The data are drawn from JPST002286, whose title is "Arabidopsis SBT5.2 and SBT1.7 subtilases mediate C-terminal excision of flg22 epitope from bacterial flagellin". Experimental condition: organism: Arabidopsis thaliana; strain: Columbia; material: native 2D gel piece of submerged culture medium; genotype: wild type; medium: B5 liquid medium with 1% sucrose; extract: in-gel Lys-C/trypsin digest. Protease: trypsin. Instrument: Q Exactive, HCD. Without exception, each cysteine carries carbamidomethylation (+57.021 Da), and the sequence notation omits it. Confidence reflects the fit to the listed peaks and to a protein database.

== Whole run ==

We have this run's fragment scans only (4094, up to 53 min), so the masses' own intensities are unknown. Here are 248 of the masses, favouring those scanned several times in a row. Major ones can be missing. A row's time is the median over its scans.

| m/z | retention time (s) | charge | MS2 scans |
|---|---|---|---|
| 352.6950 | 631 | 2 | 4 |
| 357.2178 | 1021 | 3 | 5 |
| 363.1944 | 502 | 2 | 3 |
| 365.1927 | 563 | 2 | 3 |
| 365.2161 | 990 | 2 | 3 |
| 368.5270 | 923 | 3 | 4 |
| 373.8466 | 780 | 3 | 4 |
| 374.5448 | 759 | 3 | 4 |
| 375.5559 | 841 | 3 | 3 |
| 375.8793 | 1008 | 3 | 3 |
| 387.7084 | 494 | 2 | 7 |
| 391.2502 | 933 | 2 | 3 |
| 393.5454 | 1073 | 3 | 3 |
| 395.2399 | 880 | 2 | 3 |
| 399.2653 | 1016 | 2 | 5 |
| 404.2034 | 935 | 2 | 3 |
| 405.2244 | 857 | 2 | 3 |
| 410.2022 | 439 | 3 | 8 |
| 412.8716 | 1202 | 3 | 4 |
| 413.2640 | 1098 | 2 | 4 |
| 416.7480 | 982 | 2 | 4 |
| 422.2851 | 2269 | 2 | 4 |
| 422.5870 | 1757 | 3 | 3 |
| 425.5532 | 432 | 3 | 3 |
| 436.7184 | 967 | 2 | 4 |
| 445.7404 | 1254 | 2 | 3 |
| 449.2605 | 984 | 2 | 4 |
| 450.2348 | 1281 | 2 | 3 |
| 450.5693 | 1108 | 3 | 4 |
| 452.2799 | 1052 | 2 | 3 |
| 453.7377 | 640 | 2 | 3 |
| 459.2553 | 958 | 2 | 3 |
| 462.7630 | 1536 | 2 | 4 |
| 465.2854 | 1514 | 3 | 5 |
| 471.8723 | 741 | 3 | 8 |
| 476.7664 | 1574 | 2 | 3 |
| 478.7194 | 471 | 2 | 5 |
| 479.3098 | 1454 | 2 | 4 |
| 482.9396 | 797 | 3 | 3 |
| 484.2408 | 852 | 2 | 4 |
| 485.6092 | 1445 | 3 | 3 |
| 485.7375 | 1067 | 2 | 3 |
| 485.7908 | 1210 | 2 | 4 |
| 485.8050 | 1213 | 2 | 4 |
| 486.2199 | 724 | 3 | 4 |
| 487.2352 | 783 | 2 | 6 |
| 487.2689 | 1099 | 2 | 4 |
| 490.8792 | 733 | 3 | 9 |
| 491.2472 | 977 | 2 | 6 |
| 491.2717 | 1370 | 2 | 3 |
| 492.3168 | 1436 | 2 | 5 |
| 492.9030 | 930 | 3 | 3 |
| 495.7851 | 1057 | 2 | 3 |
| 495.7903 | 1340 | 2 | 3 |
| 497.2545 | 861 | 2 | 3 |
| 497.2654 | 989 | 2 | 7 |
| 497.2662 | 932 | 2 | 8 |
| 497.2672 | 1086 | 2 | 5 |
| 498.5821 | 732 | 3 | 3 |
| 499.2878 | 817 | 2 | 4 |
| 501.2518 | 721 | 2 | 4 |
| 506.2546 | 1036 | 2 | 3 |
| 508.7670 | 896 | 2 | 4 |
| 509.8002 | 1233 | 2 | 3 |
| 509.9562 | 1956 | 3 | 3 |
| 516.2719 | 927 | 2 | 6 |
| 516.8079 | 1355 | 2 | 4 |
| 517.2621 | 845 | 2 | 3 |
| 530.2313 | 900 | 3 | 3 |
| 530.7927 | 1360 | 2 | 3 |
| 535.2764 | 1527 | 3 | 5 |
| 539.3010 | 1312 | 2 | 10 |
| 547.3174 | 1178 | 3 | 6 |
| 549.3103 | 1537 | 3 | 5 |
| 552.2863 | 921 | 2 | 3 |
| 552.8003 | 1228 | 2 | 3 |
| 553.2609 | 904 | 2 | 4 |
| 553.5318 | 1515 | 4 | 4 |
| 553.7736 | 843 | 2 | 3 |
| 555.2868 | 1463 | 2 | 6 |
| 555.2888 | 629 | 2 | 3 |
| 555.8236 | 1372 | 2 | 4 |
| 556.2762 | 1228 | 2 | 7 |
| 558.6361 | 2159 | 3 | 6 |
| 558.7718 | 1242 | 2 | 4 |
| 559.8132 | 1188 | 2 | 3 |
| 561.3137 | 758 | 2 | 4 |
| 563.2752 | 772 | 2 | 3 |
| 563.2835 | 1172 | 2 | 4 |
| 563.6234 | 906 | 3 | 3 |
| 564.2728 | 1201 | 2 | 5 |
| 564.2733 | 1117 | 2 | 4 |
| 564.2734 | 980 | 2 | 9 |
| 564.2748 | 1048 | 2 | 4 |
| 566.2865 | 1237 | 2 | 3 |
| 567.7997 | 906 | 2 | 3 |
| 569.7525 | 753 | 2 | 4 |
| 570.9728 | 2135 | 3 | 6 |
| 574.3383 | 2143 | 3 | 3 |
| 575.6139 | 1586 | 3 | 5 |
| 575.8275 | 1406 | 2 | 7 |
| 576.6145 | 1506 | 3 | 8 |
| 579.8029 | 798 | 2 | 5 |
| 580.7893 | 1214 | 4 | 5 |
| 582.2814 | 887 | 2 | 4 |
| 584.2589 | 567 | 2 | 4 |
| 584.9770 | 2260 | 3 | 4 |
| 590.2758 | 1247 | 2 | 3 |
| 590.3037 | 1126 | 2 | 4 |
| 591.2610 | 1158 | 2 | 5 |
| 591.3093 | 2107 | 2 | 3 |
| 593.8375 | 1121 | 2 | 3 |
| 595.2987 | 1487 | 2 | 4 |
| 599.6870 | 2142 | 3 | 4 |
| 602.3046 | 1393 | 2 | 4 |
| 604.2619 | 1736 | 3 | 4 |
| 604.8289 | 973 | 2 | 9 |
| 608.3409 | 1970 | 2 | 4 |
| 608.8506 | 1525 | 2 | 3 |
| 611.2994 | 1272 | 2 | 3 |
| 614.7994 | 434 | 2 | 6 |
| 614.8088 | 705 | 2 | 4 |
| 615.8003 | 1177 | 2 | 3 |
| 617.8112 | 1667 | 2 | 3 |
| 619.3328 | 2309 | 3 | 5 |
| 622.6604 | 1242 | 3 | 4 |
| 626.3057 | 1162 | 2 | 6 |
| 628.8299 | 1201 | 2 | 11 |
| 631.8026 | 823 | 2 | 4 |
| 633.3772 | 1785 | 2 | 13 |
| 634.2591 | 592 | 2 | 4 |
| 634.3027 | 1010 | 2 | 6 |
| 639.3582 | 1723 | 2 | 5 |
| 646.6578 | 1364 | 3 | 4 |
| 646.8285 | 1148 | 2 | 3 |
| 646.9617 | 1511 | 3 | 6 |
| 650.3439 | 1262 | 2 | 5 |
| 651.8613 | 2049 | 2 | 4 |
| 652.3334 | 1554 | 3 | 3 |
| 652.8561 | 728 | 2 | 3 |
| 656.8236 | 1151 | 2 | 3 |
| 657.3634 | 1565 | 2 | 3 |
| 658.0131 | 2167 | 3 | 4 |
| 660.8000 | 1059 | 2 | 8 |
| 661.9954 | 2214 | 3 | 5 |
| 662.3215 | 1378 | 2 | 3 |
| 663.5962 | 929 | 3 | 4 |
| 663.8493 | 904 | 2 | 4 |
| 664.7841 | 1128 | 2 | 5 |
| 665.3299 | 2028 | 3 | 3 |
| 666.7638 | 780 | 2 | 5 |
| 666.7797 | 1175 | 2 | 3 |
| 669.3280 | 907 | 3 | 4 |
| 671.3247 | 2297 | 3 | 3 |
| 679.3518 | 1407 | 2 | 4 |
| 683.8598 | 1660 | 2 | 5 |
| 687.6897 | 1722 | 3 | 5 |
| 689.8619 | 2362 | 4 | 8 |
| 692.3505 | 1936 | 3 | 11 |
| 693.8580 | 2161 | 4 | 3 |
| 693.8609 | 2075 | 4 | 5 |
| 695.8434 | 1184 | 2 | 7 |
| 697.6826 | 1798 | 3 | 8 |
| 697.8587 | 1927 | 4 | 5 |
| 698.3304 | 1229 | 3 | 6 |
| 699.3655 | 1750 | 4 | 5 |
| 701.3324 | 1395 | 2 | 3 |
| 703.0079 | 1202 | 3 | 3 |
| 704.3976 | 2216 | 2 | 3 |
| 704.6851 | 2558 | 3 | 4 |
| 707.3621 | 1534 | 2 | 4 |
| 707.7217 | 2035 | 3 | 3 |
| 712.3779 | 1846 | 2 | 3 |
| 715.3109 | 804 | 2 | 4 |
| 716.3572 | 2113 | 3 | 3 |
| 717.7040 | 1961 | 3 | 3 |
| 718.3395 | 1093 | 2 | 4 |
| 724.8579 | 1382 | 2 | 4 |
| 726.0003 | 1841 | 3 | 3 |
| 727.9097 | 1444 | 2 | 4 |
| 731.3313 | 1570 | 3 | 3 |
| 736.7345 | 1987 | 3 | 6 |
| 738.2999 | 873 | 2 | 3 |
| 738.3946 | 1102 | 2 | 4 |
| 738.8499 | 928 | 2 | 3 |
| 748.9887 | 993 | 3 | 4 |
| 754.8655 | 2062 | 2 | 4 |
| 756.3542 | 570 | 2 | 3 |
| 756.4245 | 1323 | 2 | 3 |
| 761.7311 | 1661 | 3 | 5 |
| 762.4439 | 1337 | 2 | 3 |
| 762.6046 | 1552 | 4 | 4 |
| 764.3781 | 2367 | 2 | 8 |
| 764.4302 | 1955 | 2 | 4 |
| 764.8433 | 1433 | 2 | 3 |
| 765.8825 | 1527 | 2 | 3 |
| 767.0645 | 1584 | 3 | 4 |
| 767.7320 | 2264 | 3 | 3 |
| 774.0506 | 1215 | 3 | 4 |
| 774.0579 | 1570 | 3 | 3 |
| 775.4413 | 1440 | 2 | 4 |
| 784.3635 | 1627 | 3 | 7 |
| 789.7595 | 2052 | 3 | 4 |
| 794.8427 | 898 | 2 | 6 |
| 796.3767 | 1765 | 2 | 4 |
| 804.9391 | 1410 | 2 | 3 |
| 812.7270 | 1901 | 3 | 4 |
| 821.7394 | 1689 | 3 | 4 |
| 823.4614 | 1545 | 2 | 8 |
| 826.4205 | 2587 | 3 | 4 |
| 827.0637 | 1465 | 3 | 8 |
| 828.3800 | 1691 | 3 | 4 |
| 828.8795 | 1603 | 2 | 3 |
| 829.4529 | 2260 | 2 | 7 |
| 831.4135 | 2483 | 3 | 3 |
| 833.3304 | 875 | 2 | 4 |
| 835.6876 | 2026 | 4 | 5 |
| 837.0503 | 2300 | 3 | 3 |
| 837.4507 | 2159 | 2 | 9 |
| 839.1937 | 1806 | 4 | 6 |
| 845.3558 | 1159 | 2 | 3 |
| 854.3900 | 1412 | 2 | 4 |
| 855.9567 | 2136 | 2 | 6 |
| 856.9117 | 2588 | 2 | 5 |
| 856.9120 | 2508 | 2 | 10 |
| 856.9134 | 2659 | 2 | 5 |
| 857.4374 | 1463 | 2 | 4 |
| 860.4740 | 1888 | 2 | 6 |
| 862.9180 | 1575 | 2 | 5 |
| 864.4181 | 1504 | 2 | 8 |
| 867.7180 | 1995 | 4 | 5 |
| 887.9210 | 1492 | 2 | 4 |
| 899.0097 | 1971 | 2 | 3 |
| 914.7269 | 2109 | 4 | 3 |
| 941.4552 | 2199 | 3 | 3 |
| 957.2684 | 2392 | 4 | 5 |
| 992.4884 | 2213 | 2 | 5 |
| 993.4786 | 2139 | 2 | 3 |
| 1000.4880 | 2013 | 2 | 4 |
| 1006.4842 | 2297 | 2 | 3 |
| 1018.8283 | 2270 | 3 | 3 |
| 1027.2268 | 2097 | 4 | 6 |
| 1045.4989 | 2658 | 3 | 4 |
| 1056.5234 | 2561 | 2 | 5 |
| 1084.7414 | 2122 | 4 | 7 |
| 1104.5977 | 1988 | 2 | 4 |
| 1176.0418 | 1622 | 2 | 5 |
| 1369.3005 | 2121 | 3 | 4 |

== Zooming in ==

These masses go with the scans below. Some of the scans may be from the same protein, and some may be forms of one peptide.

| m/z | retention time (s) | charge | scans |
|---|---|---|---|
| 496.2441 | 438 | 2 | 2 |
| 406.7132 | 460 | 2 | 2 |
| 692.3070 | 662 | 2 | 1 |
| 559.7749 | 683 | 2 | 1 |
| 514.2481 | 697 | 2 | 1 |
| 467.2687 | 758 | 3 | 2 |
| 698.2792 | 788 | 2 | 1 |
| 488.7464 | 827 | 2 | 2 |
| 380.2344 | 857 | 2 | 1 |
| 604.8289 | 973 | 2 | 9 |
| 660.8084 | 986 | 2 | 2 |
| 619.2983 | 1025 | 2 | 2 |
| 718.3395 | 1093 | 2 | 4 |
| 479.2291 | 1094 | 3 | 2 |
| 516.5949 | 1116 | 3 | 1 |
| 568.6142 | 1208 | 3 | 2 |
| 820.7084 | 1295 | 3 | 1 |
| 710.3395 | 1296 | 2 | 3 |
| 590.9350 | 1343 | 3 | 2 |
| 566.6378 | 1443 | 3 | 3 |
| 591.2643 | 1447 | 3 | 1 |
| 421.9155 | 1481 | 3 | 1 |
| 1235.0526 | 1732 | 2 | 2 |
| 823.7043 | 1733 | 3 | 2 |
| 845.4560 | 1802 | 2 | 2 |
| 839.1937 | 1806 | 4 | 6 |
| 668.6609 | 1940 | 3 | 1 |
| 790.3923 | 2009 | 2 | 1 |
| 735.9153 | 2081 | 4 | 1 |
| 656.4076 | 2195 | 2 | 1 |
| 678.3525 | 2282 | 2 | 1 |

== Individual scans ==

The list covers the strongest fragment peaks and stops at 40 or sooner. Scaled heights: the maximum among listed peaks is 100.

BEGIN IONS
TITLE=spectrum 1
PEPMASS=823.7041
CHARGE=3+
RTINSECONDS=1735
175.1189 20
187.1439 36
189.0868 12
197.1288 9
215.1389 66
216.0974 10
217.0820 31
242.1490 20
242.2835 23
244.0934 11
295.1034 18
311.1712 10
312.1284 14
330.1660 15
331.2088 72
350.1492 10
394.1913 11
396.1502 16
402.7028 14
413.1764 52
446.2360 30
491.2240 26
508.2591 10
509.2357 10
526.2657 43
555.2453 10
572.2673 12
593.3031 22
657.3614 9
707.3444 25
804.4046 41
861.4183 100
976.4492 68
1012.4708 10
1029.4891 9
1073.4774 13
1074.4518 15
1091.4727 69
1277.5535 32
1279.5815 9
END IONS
Matched peaks: 175.12 y1 +R; 331.21 y3 +GV; 446.24 y4 +D; 593.30 y5 +F; 707.34 y6 +N; 804.40 y7 +P; 402.70 y7++; 861.42 y8 +G; 976.45 y9 +D; 1091.47 y10 +D; 1277.55 y11 +W; 217.08 b2 +SE; 330.17 b3 +L; 572.27 b6 +QGG; 1029.49 b11; 394.19 y7-NH3++; 1074.45 y10-NH3; 555.25 b6-NH3; 189.09 a2; 187.14 int. IT-CO; 197.13 int. IT-H2O; 215.14 int. IT; 216.10 int. TGG; 242.15 int. LQ; 244.09 int. GGE; 350.15 int. YW
Ranking:
- SELQGGITGGEYWDDGPNFDGVR, very strong, 99%

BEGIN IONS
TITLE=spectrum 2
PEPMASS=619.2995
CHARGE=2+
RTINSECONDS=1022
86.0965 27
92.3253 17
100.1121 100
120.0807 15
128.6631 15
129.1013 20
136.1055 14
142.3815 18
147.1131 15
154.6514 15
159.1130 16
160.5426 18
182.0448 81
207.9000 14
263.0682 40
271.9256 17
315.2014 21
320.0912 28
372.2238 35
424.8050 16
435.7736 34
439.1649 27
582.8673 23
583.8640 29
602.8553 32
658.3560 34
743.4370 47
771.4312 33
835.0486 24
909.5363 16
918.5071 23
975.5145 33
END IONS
Matched peaks: 147.11 y1 +K; 315.20 y3 +PA; 372.22 y4 +G; 658.36 y7 +NTA; 771.43 y8 +I; 918.51 y9 +F; 975.51 y10 +G; 263.07 b2 +DM[Oxidation]; 320.09 b3 +G; 129.10 y1-H2O; 86.10 imm. L/I; 120.08 imm. F
Ranking:
- DM[Oxidation]GFINTAGPAK, very strong, 99%

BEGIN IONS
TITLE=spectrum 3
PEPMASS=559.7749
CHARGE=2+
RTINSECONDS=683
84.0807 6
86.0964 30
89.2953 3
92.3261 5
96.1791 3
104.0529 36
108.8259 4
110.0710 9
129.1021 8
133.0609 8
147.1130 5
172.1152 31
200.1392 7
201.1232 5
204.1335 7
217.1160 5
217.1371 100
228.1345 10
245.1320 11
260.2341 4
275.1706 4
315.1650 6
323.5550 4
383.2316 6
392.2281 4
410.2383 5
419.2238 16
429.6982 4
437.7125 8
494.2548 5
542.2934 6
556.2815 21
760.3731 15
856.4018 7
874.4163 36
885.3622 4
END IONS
Matched peaks: 147.11 y1 +K; 204.13 y2 +G; 275.17 y3 +A; 419.22 y5 +GS; 556.28 y6 +H; 760.37 y8 +GF; 874.42 y9 +N; 437.71 y9++; 494.25 y10++ +I; 245.13 b2 +MI; 129.10 y1-H2O; 856.40 y9-H2O; 217.14 a2; 200.14 int. IN-CO; 228.13 int. IN; 84.08 imm. K-NH3; 86.10 imm. L/I; 104.05 imm. M; 110.07 imm. H
Ranking:
- MINGFHGSAGK, very strong, 99%

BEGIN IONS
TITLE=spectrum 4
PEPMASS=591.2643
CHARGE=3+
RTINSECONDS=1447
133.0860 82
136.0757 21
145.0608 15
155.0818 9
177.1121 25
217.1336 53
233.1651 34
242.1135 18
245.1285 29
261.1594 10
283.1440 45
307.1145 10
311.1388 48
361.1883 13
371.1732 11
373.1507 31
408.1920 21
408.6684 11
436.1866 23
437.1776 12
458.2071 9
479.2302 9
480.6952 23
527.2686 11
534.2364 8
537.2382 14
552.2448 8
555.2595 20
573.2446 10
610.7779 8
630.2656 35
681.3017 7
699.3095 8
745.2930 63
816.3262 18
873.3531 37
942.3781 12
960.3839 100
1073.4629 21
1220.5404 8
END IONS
Matched peaks: none made
Ranking: unknown

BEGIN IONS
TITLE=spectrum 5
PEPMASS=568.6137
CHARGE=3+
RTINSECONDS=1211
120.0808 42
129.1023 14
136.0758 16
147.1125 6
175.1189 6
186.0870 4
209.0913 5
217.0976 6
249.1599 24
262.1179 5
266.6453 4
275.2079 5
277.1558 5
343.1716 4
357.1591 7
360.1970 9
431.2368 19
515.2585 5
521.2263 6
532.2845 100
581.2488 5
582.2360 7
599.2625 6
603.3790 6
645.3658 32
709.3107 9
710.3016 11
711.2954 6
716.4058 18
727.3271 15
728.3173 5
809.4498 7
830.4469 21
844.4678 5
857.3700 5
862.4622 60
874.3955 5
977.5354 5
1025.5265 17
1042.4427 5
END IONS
Matched peaks: 175.12 y1 +R; 360.20 y3 +QG; 431.24 y4 +A; 532.28 y5 +T; 266.65 y5++; 645.37 y6 +I; 716.41 y7 +A; 830.45 y8 +N; 357.16 b3 +QPM; 599.26 b5 +QN; 727.33 b6 +Q; 874.40 b7 +F; 343.17 y3-NH3; 515.26 y5-NH3; 209.09 b2-NH3; 581.25 b5-H2O; 582.24 b5-NH3; 709.31 b6-H2O; 710.30 b6-NH3; 857.37 b7-NH3; 1042.44 b9-NH3; 186.09 int. NA; 262.12 int. FN; 120.08 imm. F
Ranking:
- QPMQNQFNAITAQGR, very strong, 99%

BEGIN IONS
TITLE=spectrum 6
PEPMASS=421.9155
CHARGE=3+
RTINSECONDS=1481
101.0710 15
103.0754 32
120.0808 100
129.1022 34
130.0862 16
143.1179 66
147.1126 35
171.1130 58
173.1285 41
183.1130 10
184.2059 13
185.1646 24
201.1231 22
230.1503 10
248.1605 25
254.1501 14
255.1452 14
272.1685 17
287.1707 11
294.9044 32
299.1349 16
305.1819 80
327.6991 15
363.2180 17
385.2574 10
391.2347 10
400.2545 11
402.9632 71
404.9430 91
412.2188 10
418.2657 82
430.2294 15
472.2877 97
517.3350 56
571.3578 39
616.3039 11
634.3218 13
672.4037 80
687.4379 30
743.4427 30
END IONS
Matched peaks: 147.11 y1 +K; 248.16 y2 +T; 305.18 y3 +G; 418.27 y4 +I; 517.34 y5 +V; 687.44 y7 +GL; 201.12 b2 +IS; 430.23 b4 +QT; 634.32 b6 +FG; 129.10 y1-H2O; 130.09 y1-NH3; 230.15 y2-H2O; 287.17 y3-H2O; 400.25 y4-H2O; 183.11 b2-H2O; 412.22 b4-H2O; 616.30 b6-H2O; 173.13 a2; 101.07 imm. Q; 120.08 imm. F
Ranking:
- ISQTFGLVIGTK, very strong, 99%
Likely co-fragmented peptide: VATVSLPR (2+, m/z 421.76): 171.11 b2; 385.26 y3; 472.29 y4; 571.36 y5; 672.40 y6; 743.44 y7

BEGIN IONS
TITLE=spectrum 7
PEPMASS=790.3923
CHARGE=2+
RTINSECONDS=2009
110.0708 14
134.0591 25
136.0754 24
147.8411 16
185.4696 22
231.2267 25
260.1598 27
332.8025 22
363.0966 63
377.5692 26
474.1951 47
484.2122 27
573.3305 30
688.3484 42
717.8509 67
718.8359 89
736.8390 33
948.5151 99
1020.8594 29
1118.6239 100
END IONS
Matched peaks: 573.33 y5; 948.52 y8 +FID; 1118.62 y10 +GI; 363.10 b3 +CSD
Ranking:
- CSDVGIFIDELGVR, strong, 90%

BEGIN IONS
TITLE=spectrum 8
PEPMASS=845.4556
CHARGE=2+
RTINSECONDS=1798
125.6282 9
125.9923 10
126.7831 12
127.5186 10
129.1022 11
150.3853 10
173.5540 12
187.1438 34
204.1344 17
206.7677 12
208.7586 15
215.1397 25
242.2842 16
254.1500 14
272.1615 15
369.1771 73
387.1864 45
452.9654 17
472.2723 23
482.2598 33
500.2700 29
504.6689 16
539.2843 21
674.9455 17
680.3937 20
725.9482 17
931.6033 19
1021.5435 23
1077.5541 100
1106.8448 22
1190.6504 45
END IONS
Matched peaks: 204.13 y2 +GK; 680.39 y6; 1077.55 y10; 539.28 y10++; 1190.65 y11 +I; 387.19 b4; 500.27 b5 +L; 129.10 y1-H2O; 369.18 b4-H2O; 482.26 b5-H2O; 472.27 a5; 187.14 int. TL-CO; 215.14 int. TL; 254.15 int. GTL-H2O; 272.16 int. GTL
Ranking:
- IDGTLIGPQDYSLLGK, strong, 90%

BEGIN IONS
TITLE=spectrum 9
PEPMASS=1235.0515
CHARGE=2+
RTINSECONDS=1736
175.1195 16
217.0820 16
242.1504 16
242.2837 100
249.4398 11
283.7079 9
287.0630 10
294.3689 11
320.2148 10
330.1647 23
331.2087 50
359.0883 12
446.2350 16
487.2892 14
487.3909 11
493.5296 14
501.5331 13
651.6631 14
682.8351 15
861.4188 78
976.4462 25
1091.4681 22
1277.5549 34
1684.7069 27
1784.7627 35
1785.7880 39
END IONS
Same neutral mass as scan 1, at another charge and at about the same time. The peaks in common include that scan's b3, y1, y3, y4, y8, y9, y10 and y11.
Matched peaks: 175.12 y1 +R; 331.21 y3 +GV; 446.24 y4 +D; 861.42 y8; 976.45 y9 +D; 1091.47 y10 +D; 1277.55 y11 +W; 1784.76 y16; 217.08 b2 +SE; 330.16 b3 +L; 242.15 int. LQ
Ranking:
- SELQGGITGGEYWDDGPNFDGVR, strong, 90%

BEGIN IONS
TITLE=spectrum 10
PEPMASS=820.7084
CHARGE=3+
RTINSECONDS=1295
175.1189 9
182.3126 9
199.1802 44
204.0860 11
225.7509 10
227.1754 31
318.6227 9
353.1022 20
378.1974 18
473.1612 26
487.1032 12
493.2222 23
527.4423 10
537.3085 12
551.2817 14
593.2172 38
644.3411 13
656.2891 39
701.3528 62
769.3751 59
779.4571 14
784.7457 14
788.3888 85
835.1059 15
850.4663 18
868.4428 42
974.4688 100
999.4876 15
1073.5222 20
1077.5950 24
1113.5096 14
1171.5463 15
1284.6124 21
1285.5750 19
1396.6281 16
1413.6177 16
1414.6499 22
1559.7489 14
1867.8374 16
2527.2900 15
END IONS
Matched peaks: none made
Ranking: unknown

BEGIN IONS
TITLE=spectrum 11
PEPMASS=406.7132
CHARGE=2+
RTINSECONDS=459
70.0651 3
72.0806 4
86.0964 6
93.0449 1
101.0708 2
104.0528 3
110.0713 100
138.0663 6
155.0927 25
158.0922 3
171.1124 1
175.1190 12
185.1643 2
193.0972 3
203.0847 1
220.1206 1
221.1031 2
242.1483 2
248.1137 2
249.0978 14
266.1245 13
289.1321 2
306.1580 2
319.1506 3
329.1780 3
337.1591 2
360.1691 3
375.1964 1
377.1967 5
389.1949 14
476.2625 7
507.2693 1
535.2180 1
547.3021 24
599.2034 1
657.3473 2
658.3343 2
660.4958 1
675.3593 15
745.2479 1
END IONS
Matched peaks: 175.12 y1 +R; 306.16 y2 +M; 377.20 y3 +A; 476.26 y4 +V; 547.30 y5 +A; 675.36 y6 +Q; 266.12 b2 +HQ; 337.16 b3 +A; 507.27 b5 +VA; 158.09 y1-NH3; 289.13 y2-NH3; 360.17 y3-NH3; 658.33 y6-NH3; 248.11 b2-H2O; 249.10 b2-NH3; 319.15 b3-H2O; 171.11 int. AV; 203.08 int. AM; 242.15 int. AVA; 72.08 imm. V; 101.07 imm. Q; 104.05 imm. M; 110.07 imm. H
Ranking:
- HQAVAMR, very strong, 99%

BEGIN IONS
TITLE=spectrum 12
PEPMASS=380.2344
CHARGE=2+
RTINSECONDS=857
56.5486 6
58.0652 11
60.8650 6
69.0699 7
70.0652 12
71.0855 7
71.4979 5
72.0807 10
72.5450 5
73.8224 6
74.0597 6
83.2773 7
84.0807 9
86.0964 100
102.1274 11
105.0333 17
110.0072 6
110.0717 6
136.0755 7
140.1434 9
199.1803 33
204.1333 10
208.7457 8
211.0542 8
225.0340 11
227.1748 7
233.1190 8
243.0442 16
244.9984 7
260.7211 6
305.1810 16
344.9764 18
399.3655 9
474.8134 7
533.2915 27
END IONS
Matched peaks: 204.13 y2 +GK; 305.18 y3 +T; 533.29 y5 +LD; 227.17 b2 +II; 199.18 a2; 74.06 imm. T; 84.08 imm. K-NH3; 86.10 imm. L/I
Ranking:
- IILDTGK, moderate, 70%

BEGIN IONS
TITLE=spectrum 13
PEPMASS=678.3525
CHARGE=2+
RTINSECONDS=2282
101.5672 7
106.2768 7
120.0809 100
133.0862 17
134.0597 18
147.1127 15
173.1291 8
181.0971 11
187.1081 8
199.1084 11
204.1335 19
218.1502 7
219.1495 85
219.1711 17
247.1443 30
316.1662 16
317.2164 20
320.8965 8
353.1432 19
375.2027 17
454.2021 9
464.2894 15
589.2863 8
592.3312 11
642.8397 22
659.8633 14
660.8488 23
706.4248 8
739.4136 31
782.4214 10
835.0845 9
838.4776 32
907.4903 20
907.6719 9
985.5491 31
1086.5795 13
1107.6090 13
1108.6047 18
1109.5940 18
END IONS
Matched peaks: 147.11 y1 +K; 204.13 y2 +G; 317.22 y3 +L; 464.29 y4 +F; 838.48 y7 +FNI; 187.11 y2-NH3; 375.20 int. FNI; 120.08 imm. F
Ranking:
- QIEM[Oxidation]FNIFLGK, moderate, 75%

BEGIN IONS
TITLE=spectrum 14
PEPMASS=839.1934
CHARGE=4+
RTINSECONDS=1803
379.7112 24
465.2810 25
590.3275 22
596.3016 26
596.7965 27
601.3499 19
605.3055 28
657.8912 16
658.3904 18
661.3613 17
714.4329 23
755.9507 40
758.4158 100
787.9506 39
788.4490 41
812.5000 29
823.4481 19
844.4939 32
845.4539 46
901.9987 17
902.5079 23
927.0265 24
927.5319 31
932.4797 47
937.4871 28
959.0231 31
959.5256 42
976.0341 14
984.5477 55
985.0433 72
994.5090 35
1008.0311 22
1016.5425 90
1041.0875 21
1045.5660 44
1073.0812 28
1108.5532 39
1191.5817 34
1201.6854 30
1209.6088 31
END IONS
Matched peaks: none made
Ranking: no peptide assigned

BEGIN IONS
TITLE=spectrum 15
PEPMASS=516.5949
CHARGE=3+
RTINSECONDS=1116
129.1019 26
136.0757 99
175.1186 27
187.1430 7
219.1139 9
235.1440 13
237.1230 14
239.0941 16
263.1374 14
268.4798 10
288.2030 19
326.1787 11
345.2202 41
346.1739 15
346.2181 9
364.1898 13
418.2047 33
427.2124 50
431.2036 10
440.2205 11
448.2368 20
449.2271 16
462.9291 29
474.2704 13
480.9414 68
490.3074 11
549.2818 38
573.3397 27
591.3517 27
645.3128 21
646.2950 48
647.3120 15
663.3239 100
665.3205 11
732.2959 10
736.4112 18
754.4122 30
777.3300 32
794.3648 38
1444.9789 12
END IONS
Matched peaks: 175.12 y1 +R; 288.20 y2 +I; 448.24 y3 +C; 549.28 y4 +T; 663.32 y5 +N; 794.36 y6 +M; 490.31 b4; 591.35 b5 +T; 754.41 b6 +Y; 431.20 y3-NH3; 645.31 y5-H2O; 646.30 y5-NH3; 777.33 y6-NH3; 573.34 b5-H2O; 736.41 b6-H2O; 235.14 int. VY-CO; 263.14 int. VY; 346.17 int. YVT-H2O; 364.19 int. YVT; 136.08 imm. Y
Ranking:
- KVYVTYMNTCIR, very strong, 99%

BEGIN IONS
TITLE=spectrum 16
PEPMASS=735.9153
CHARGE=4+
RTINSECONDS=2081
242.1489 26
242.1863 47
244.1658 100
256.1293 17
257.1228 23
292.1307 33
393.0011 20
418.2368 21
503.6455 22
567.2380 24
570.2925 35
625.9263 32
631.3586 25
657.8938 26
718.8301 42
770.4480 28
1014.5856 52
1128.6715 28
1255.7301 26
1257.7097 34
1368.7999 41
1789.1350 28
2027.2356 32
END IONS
Matched peaks: 244.17 y2 +PK; 770.45 y6; 1014.59 y8 +ML; 1255.73 y10 +QL; 1368.80 y11 +I; 242.19 b2 +LK; 256.13 int. PGT; 570.29 int. PGTLNS
Ranking:
- LKPGTLNSLTYQQQIQLMLYHIIPK, strong, 90%

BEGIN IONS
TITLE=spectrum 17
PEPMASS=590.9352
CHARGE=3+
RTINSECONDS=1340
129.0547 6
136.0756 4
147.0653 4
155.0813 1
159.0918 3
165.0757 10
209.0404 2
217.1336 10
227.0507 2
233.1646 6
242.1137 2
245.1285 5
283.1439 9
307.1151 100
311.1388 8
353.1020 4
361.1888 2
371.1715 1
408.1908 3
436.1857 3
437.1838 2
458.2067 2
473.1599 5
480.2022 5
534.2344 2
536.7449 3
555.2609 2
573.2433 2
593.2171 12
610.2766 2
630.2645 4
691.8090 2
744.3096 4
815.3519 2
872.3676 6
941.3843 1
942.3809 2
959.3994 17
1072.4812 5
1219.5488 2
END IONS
Matched peaks: 436.19 y3 +CEK; 573.24 y4 +H; 630.26 y5 +G; 744.31 y6 +N; 815.35 y7 +A; 872.37 y8 +G; 959.40 y9 +S; 480.20 y9++; 1072.48 y10 +I; 536.74 y10++; 1219.55 y11 +F; 610.28 y11++; 691.81 y12++ +Y; 242.11 b3 +SGP; 941.38 y9-H2O; 371.17 b4-H2O; 534.23 b5-H2O; 408.19 int. PFY; 458.21 int. FYF; 555.26 int. PFYF; 136.08 imm. Y
Ranking:
- SGPFYFISGANGHCEK, very strong, 99%

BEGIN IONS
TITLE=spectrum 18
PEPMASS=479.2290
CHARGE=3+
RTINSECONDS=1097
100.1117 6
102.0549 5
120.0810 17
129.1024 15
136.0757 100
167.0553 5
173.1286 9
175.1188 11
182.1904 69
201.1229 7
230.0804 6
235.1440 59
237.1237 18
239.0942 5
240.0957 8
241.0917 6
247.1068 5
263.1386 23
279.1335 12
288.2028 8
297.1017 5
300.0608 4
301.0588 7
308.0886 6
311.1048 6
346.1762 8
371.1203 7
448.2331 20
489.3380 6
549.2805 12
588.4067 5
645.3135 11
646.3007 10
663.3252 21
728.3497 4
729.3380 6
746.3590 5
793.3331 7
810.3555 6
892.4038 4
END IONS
Compared with scan 15, this peptide measures about 112.10 Da lighter. The peaks in common include that scan's y1, y2, y3, y4 and y5.
Matched peaks: 175.12 y1 +R; 288.20 y2 +I; 448.23 y3 +C; 549.28 y4 +T; 663.33 y5 +N; 810.36 y6 +M[Oxidation]; 263.14 b2 +VY; 645.31 y5-H2O; 646.30 y5-NH3; 746.36 y6-CH4SO; 793.33 y6-NH3; 235.14 a2; 173.13 int. VT-CO; 201.12 int. VT; 311.10 int. YM[Oxidation]; 136.08 imm. Y
Ranking:
- VYVTYM[Oxidation]NTCIR, very strong, 99%

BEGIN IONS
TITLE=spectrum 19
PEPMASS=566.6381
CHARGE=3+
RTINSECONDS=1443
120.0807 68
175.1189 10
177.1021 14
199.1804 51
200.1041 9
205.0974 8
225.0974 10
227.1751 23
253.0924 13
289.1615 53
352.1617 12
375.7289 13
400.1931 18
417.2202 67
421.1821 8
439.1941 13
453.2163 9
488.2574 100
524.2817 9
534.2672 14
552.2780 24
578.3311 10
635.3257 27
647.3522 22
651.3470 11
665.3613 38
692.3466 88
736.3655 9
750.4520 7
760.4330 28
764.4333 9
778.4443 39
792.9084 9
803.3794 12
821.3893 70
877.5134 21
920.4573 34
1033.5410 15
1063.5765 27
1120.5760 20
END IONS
Matched peaks: 175.12 y1 +R; 289.16 y3 +GG; 417.22 y4 +Q; 488.26 y5 +A; 635.33 y6 +F; 692.35 y7 +G; 821.39 y8 +E; 920.46 y9 +V; 1033.54 y10 +I; 1120.58 y11 +S; 736.37 y14++ +VDH; 792.91 y15++ +L; 227.18 b2 +IL; 578.33 b5 +VDH; 665.36 b6 +S; 778.44 b7 +I; 877.51 b8 +V; 1063.58 b10 +EG; 400.19 y4-NH3; 803.38 y8-H2O; 552.28 y11-NH3++; 647.35 b6-H2O; 760.43 b7-H2O; 199.18 a2; 750.45 a7; 177.10 int. GF-CO; 200.10 int. AQ; 205.10 int. GF; 225.10 int. HS; 253.09 int. DH; 352.16 int. VDH; 439.19 int. VDHS; 120.08 imm. F
Ranking:
- ILVDHSIVEGFAQGGR, very strong, 99%

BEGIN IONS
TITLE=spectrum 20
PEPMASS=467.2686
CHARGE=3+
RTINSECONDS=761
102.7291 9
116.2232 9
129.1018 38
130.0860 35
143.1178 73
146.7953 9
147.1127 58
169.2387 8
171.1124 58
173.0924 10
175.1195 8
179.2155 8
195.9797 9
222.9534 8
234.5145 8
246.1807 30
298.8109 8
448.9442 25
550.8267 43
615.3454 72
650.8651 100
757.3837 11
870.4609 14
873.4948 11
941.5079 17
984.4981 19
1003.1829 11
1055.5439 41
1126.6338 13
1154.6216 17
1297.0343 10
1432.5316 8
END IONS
Matched peaks: 147.11 y1 +K; 246.18 y2 +V; 873.49 y8; 550.83 y10++ +AR; 615.35 y11++ +E; 650.87 y12++ +A; 171.11 b2 +VA; 1154.62 b11; 129.10 y1-H2O; 130.09 y1-NH3; 143.12 a2
Ranking:
- VAEARPTTTLNVK, very strong, 99%

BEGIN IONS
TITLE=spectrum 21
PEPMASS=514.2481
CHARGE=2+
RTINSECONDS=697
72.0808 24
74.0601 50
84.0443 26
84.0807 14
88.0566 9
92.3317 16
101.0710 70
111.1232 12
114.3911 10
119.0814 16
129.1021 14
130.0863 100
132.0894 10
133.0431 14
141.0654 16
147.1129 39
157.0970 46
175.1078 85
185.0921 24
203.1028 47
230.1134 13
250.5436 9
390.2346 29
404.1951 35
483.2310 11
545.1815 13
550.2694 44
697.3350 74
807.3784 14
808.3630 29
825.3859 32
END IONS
Matched peaks: 147.11 y1 +K; 390.23 y4 +SGV; 550.27 y5 +C; 697.34 y6 +F; 825.39 y7 +Q; 203.10 b2 +TT; 129.10 y1-H2O; 130.09 y1-NH3; 807.38 y7-H2O; 808.36 y7-NH3; 404.20 y7-H2O++; 185.09 b2-H2O; 74.06 a1; 175.11 a2; 157.10 int. GV; 230.11 int. TQ; 72.08 imm. V; 84.04 imm. Q-NH3; 84.08 imm. K-NH3; 101.07 imm. Q; 133.04 imm. C(cam)
Ranking:
- TTQFCSGVK, very strong, 99%

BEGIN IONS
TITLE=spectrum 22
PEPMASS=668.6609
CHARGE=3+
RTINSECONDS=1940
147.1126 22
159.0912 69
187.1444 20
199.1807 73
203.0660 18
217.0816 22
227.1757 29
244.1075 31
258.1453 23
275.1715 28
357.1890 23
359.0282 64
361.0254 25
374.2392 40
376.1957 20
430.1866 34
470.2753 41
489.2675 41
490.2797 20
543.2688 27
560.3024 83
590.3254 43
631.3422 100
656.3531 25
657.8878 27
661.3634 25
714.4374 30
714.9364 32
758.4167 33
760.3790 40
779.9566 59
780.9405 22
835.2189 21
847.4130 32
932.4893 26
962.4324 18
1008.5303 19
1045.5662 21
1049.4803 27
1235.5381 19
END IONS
Matched peaks: 147.11 y1 +K; 275.17 y2 +Q; 374.24 y3 +V; 489.27 y4 +D; 560.30 y5 +A; 631.34 y6 +A; 760.38 y7 +E; 847.41 y8 +S; 962.43 y9 +D; 1049.48 y10 +S; 1235.54 y12 +GE; 227.18 b2 +IL; 470.28 b4 +WG; 656.35 b5 +W; 258.15 y2-NH3; 543.27 y5-NH3; 199.18 a2; 203.07 int. SD; 217.08 int. ES; 244.11 int. WG; 357.19 int. LWG; 430.19 int. WGW; 159.09 imm. W
Ranking:
- ILWGWIGESDSEAADVQK, very strong, 99%

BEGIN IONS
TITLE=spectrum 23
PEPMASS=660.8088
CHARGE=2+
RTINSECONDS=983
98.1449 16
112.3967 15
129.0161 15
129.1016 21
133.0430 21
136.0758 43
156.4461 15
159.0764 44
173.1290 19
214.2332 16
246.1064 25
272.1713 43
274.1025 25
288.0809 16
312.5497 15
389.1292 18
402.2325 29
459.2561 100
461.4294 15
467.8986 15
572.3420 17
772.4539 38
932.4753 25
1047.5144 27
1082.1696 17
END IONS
Matched peaks: 402.23 y4; 459.26 y5 +G; 572.34 y6 +I; 772.45 y8 +IS; 932.48 y9 +C; 1047.51 y10 +D; 159.08 b2 +TG; 274.10 b3 +D; 389.13 b4 +D; 129.10 y1-H2O; 246.11 a3; 288.08 int. GDD; 133.04 imm. C(cam)
Ranking:
- TGDDCISIGPGTK, very strong, 99%

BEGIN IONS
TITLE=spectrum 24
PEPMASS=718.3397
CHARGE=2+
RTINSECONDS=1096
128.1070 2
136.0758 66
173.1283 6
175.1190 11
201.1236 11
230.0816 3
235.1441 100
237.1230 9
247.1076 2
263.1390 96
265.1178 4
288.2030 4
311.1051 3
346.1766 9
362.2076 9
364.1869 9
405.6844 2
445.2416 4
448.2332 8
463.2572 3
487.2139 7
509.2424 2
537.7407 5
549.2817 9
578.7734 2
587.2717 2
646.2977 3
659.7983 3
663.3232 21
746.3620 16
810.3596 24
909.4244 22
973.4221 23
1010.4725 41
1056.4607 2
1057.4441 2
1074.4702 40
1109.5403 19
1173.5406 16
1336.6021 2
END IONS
The same neutral mass as scan 18, in a different charge state and at about the same time. Recurring here: scan 18's b2, y1, y2, y3, y4, y5 and y6.
Matched peaks: 175.12 y1 +R; 288.20 y2 +I; 448.23 y3 +C; 549.28 y4 +T; 663.32 y5 +N; 810.36 y6 +M[Oxidation]; 405.68 y6++; 973.42 y7 +Y; 487.21 y7++; 1074.47 y8 +T; 537.74 y8++; 1173.54 y9 +V; 587.27 y9++; 1336.60 y10 +Y; 263.14 b2 +VY; 362.21 b3 +V; 463.26 b4 +T; 646.30 y5-NH3; 746.36 y6-CH4SO; 909.42 y7-CH4SO; 1010.47 y8-CH4SO; 1056.46 y8-H2O; 1057.44 y8-NH3; 1109.54 y9-CH4SO; 659.80 y10-H2O++; 445.24 b4-H2O; 235.14 a2; 173.13 int. VT-CO; 201.12 int. VT; 237.12 int. TY-CO; 247.11 int. TY-H2O; 265.12 int. TY; 311.11 int. YM[Oxidation]; 346.18 int. YVT-H2O; 364.19 int. YVT; 136.08 imm. Y
Ranking:
- VYVTYM[Oxidation]NTCIR, very strong, 99%

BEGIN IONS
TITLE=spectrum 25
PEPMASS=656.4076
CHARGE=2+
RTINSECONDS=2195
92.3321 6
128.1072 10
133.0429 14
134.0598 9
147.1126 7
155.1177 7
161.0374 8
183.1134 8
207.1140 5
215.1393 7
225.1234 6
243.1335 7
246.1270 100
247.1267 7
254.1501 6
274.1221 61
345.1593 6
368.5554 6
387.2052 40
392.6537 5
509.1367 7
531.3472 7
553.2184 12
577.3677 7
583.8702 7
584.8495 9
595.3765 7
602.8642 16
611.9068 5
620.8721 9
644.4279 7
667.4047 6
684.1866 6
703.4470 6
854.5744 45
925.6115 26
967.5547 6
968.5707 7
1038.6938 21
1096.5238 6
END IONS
Matched peaks: 147.11 y1 +K; 531.35 y5; 644.43 y6 +L; 854.57 y8 +PL; 925.61 y9 +A; 1038.69 y10 +L; 274.12 b2 +CL; 387.21 b3 +L; 133.04 a1; 246.13 a2; 215.14 int. TL
Ranking:
- CLLAPLLGTLIK, very strong, 99%

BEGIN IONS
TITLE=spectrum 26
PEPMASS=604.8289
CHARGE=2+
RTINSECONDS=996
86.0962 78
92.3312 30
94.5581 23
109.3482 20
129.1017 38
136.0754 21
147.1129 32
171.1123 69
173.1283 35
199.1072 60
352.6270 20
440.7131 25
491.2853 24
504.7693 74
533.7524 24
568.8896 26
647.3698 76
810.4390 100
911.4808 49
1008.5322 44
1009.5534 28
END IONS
Matched peaks: 147.11 y1 +K; 491.29 y5; 647.37 y7 +GV; 810.44 y8 +Y; 911.48 y9 +T; 1008.53 y10 +P; 504.77 y10++; 129.10 y1-H2O; 173.13 a2; 171.11 int. PT-CO; 199.11 int. PT; 86.10 imm. L/I; 136.08 imm. Y
Ranking:
- ISPTYGVVSGTK, very strong, 99%

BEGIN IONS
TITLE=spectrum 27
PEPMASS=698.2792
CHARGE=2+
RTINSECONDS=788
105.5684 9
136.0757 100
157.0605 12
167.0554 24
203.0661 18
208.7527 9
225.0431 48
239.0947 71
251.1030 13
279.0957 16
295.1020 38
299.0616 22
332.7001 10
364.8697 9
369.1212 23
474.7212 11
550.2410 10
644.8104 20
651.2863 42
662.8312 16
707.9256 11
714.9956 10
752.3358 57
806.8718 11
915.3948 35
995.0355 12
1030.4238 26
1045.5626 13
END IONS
Matched peaks: 550.24 y4; 651.29 y5 +T; 752.34 y6 +T; 915.39 y7 +Y; 1030.42 y8 +D; 203.07 b2 +SD; 251.10 int. DY-CO; 279.10 int. DY; 136.08 imm. Y
Ranking:
- SDYDYTTNTCR, very strong, 99%

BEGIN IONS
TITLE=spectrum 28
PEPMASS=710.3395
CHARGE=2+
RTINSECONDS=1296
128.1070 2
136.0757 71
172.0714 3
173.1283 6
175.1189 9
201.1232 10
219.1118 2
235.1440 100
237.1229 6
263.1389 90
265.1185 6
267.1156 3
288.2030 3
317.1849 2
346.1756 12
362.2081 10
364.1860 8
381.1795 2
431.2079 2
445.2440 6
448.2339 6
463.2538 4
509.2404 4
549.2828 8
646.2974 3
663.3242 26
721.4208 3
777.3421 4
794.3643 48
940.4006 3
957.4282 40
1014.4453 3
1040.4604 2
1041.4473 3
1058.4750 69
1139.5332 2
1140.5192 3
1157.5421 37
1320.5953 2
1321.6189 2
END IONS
Against scan 24, this peptide measures about 16.00 Da lighter. The peaks in common include scan 24's b2, b3, b4, y1, y2, y3, y4 and y5. Shifted by that mass: that scan's y6 to 794.36, y7 to 957.43, y8 to 1058.48, y9 to 1157.54, y10 to 1320.60.
Matched peaks: 175.12 y1 +R; 288.20 y2 +I; 448.23 y3 +C; 549.28 y4 +T; 663.32 y5 +N; 794.36 y6 +M; 957.43 y7 +Y; 1058.48 y8 +T; 1157.54 y9 +V; 1320.60 y10 +Y; 263.14 b2 +VY; 362.21 b3 +V; 463.25 b4 +T; 431.21 y3-NH3; 646.30 y5-NH3; 777.34 y6-NH3; 940.40 y7-NH3; 1040.46 y8-H2O; 1041.45 y8-NH3; 1139.53 y9-H2O; 1140.52 y9-NH3; 445.24 b4-H2O; 235.14 a2; 173.13 int. VT-CO; 201.12 int. VT; 237.12 int. TY-CO; 265.12 int. TY; 346.18 int. YVT-H2O; 364.19 int. YVT; 136.08 imm. Y
Ranking:
- VYVTYMNTCIR, very strong, 99%

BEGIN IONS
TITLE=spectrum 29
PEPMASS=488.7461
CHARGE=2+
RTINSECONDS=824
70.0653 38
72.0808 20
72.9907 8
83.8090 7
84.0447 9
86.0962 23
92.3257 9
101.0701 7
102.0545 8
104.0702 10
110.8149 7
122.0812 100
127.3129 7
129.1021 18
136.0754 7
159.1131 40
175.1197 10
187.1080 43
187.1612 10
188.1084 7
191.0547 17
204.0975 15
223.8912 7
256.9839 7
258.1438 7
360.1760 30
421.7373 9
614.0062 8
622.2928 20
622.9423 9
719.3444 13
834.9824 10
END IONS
Matched peaks: 175.12 y1 +R; 622.29 y5; 719.34 y6 +P; 360.18 y6++; 187.11 b2 +SV; 258.14 b3 +A; 159.11 a2; 70.07 imm. P; 72.08 imm. V; 84.04 imm. E-H2O; 102.05 imm. E
Ranking:
- SVAPGNFER, very strong, 98%

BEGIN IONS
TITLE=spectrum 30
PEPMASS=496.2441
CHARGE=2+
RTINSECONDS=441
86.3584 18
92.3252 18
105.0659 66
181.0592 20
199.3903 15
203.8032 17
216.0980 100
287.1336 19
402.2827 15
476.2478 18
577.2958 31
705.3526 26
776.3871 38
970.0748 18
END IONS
Matched peaks: 476.25 y4; 577.30 y5 +T; 705.35 y6 +Q; 776.39 y7 +A; 216.10 b2 +SQ; 287.13 b3 +A
Ranking:
- SQAQTSVDR, very strong, 99%

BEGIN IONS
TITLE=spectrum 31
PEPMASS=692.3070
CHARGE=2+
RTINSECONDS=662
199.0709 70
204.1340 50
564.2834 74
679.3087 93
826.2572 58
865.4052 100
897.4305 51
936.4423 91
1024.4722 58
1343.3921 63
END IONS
Matched peaks: 204.13 y2 +GK; 564.28 y5 +TCV; 679.31 y6 +D; 865.41 y8 +SV; 936.44 y9 +A
Ranking:
- GSSESASVDTCVGK, strong, 90%

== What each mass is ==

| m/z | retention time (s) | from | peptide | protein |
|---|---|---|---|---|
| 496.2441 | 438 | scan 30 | SQAQTSVDR | LTP6 |
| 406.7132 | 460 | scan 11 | HQAVAMR | PME41 |
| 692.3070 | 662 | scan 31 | GSSESASVDTCVGK | Transmembrane protein (F4J4F8) |
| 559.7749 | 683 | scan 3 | MINGFHGSAGK | JAL9 |
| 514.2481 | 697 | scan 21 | TTQFCSGVK | At1g78830 |
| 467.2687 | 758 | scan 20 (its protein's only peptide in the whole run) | VAEARPTTTLNVK | DIR1 (rests on one peptide) |
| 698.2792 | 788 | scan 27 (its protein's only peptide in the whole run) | SDYDYTTNTCR | hypothetical protein (A0A654FMC7) (rests on one peptide) |
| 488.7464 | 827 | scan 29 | SVAPGNFER | glucan endo-1,3-beta-D-glucosidase (A0A7G2EIU4) |
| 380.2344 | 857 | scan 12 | IILDTGK (uncertain) | Transmembrane protein (F4J4F8), if the peptide is right |
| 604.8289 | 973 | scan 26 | ISPTYGVVSGTK | JAL9 |
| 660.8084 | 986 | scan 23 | TGDDCISIGPGTK | Pectin lyase-like superfamily protein (A0MEE3) |
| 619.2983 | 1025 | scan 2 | DM[Oxidation]GFINTAGPAK | PME46 |
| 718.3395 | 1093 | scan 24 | VYVTYM[Oxidation]NTCIR | JAL9 |
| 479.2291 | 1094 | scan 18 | VYVTYM[Oxidation]NTCIR | JAL9 |
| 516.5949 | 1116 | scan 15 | KVYVTYMNTCIR | JAL9 |
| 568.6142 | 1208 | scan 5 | QPMQNQFNAITAQGR | PME41 |
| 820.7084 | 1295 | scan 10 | unknown | - |
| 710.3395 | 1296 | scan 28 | VYVTYMNTCIR | JAL9 |
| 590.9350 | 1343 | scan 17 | SGPFYFISGANGHCEK | ENODL14 |
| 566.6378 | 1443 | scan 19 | ILVDHSIVEGFAQGGR | BFRUCT3 |
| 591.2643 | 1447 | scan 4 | unknown | - |
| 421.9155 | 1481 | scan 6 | ISQTFGLVIGTK | JAL8 |
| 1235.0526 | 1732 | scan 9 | SELQGGITGGEYWDDGPNFDGVR | JAL8 |
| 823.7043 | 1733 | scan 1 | SELQGGITGGEYWDDGPNFDGVR | JAL8 |
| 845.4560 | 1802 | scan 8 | IDGTLIGPQDYSLLGK | Pectin lyase-like superfamily protein (A0MEE3) |
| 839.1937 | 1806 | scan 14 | unknown | - |
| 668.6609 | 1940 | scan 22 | ILWGWIGESDSEAADVQK | BFRUCT3 |
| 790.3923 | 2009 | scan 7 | CSDVGIFIDELGVR | KTI4 |
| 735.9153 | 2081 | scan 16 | LKPGTLNSLTYQQQIQLMLYHIIPK | FLA6 |
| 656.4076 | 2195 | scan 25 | CLLAPLLGTLIK | At1g78830 (or a close relative) |
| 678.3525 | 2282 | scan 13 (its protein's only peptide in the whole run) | QIEM[Oxidation]FNIFLGK (uncertain) | hypothetical protein (A0A7G2ERI8), if the peptide is right (rests on one peptide) |

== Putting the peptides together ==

- Scans 1, 6 and 9: 2 peptides of Jacalin-related lectin 8 (JAL8, F4IB94, Arabidopsis thaliana). These scans cover residues 168-190 and 268-279 of its 313 residues.
- Scans 3, 15, 18, 24, 26 and 28: 4 peptides of Jacalin-related lectin 9 (JAL9, F4IB95, Arabidopsis thaliana). These scans cover residues 144-154, 193-204 and 272-283 of its 314 residues.
- Scans 5 and 11: 2 peptides of Probable pectinesterase/pectinesterase inhibitor 41 (PME41, Q8RXK7, Arabidopsis thaliana). These scans cover residues 365-371 and 429-443 of its 573 residues.
- Scans 8 and 23: 2 peptides of Pectin lyase-like superfamily protein (A0MEE3, Arabidopsis thaliana). These scans cover residues 95-110 and 221-233 of its 398 residues.
- Scans 19 and 22: 2 peptides of Acid beta-fructofuranosidase 3, vacuolar (BFRUCT3, Q43348, Arabidopsis thaliana). These scans cover residues 387-404 and 575-590 of its 648 residues.
- Scans 21 and 25: 2 peptides of EP1-like glycoprotein 2 (At1g78830, Q9ZVA2, Arabidopsis thaliana). These scans cover residues 370-378 and 432-443 of its 455 residues. 1 of the peptides could also come from a close relative.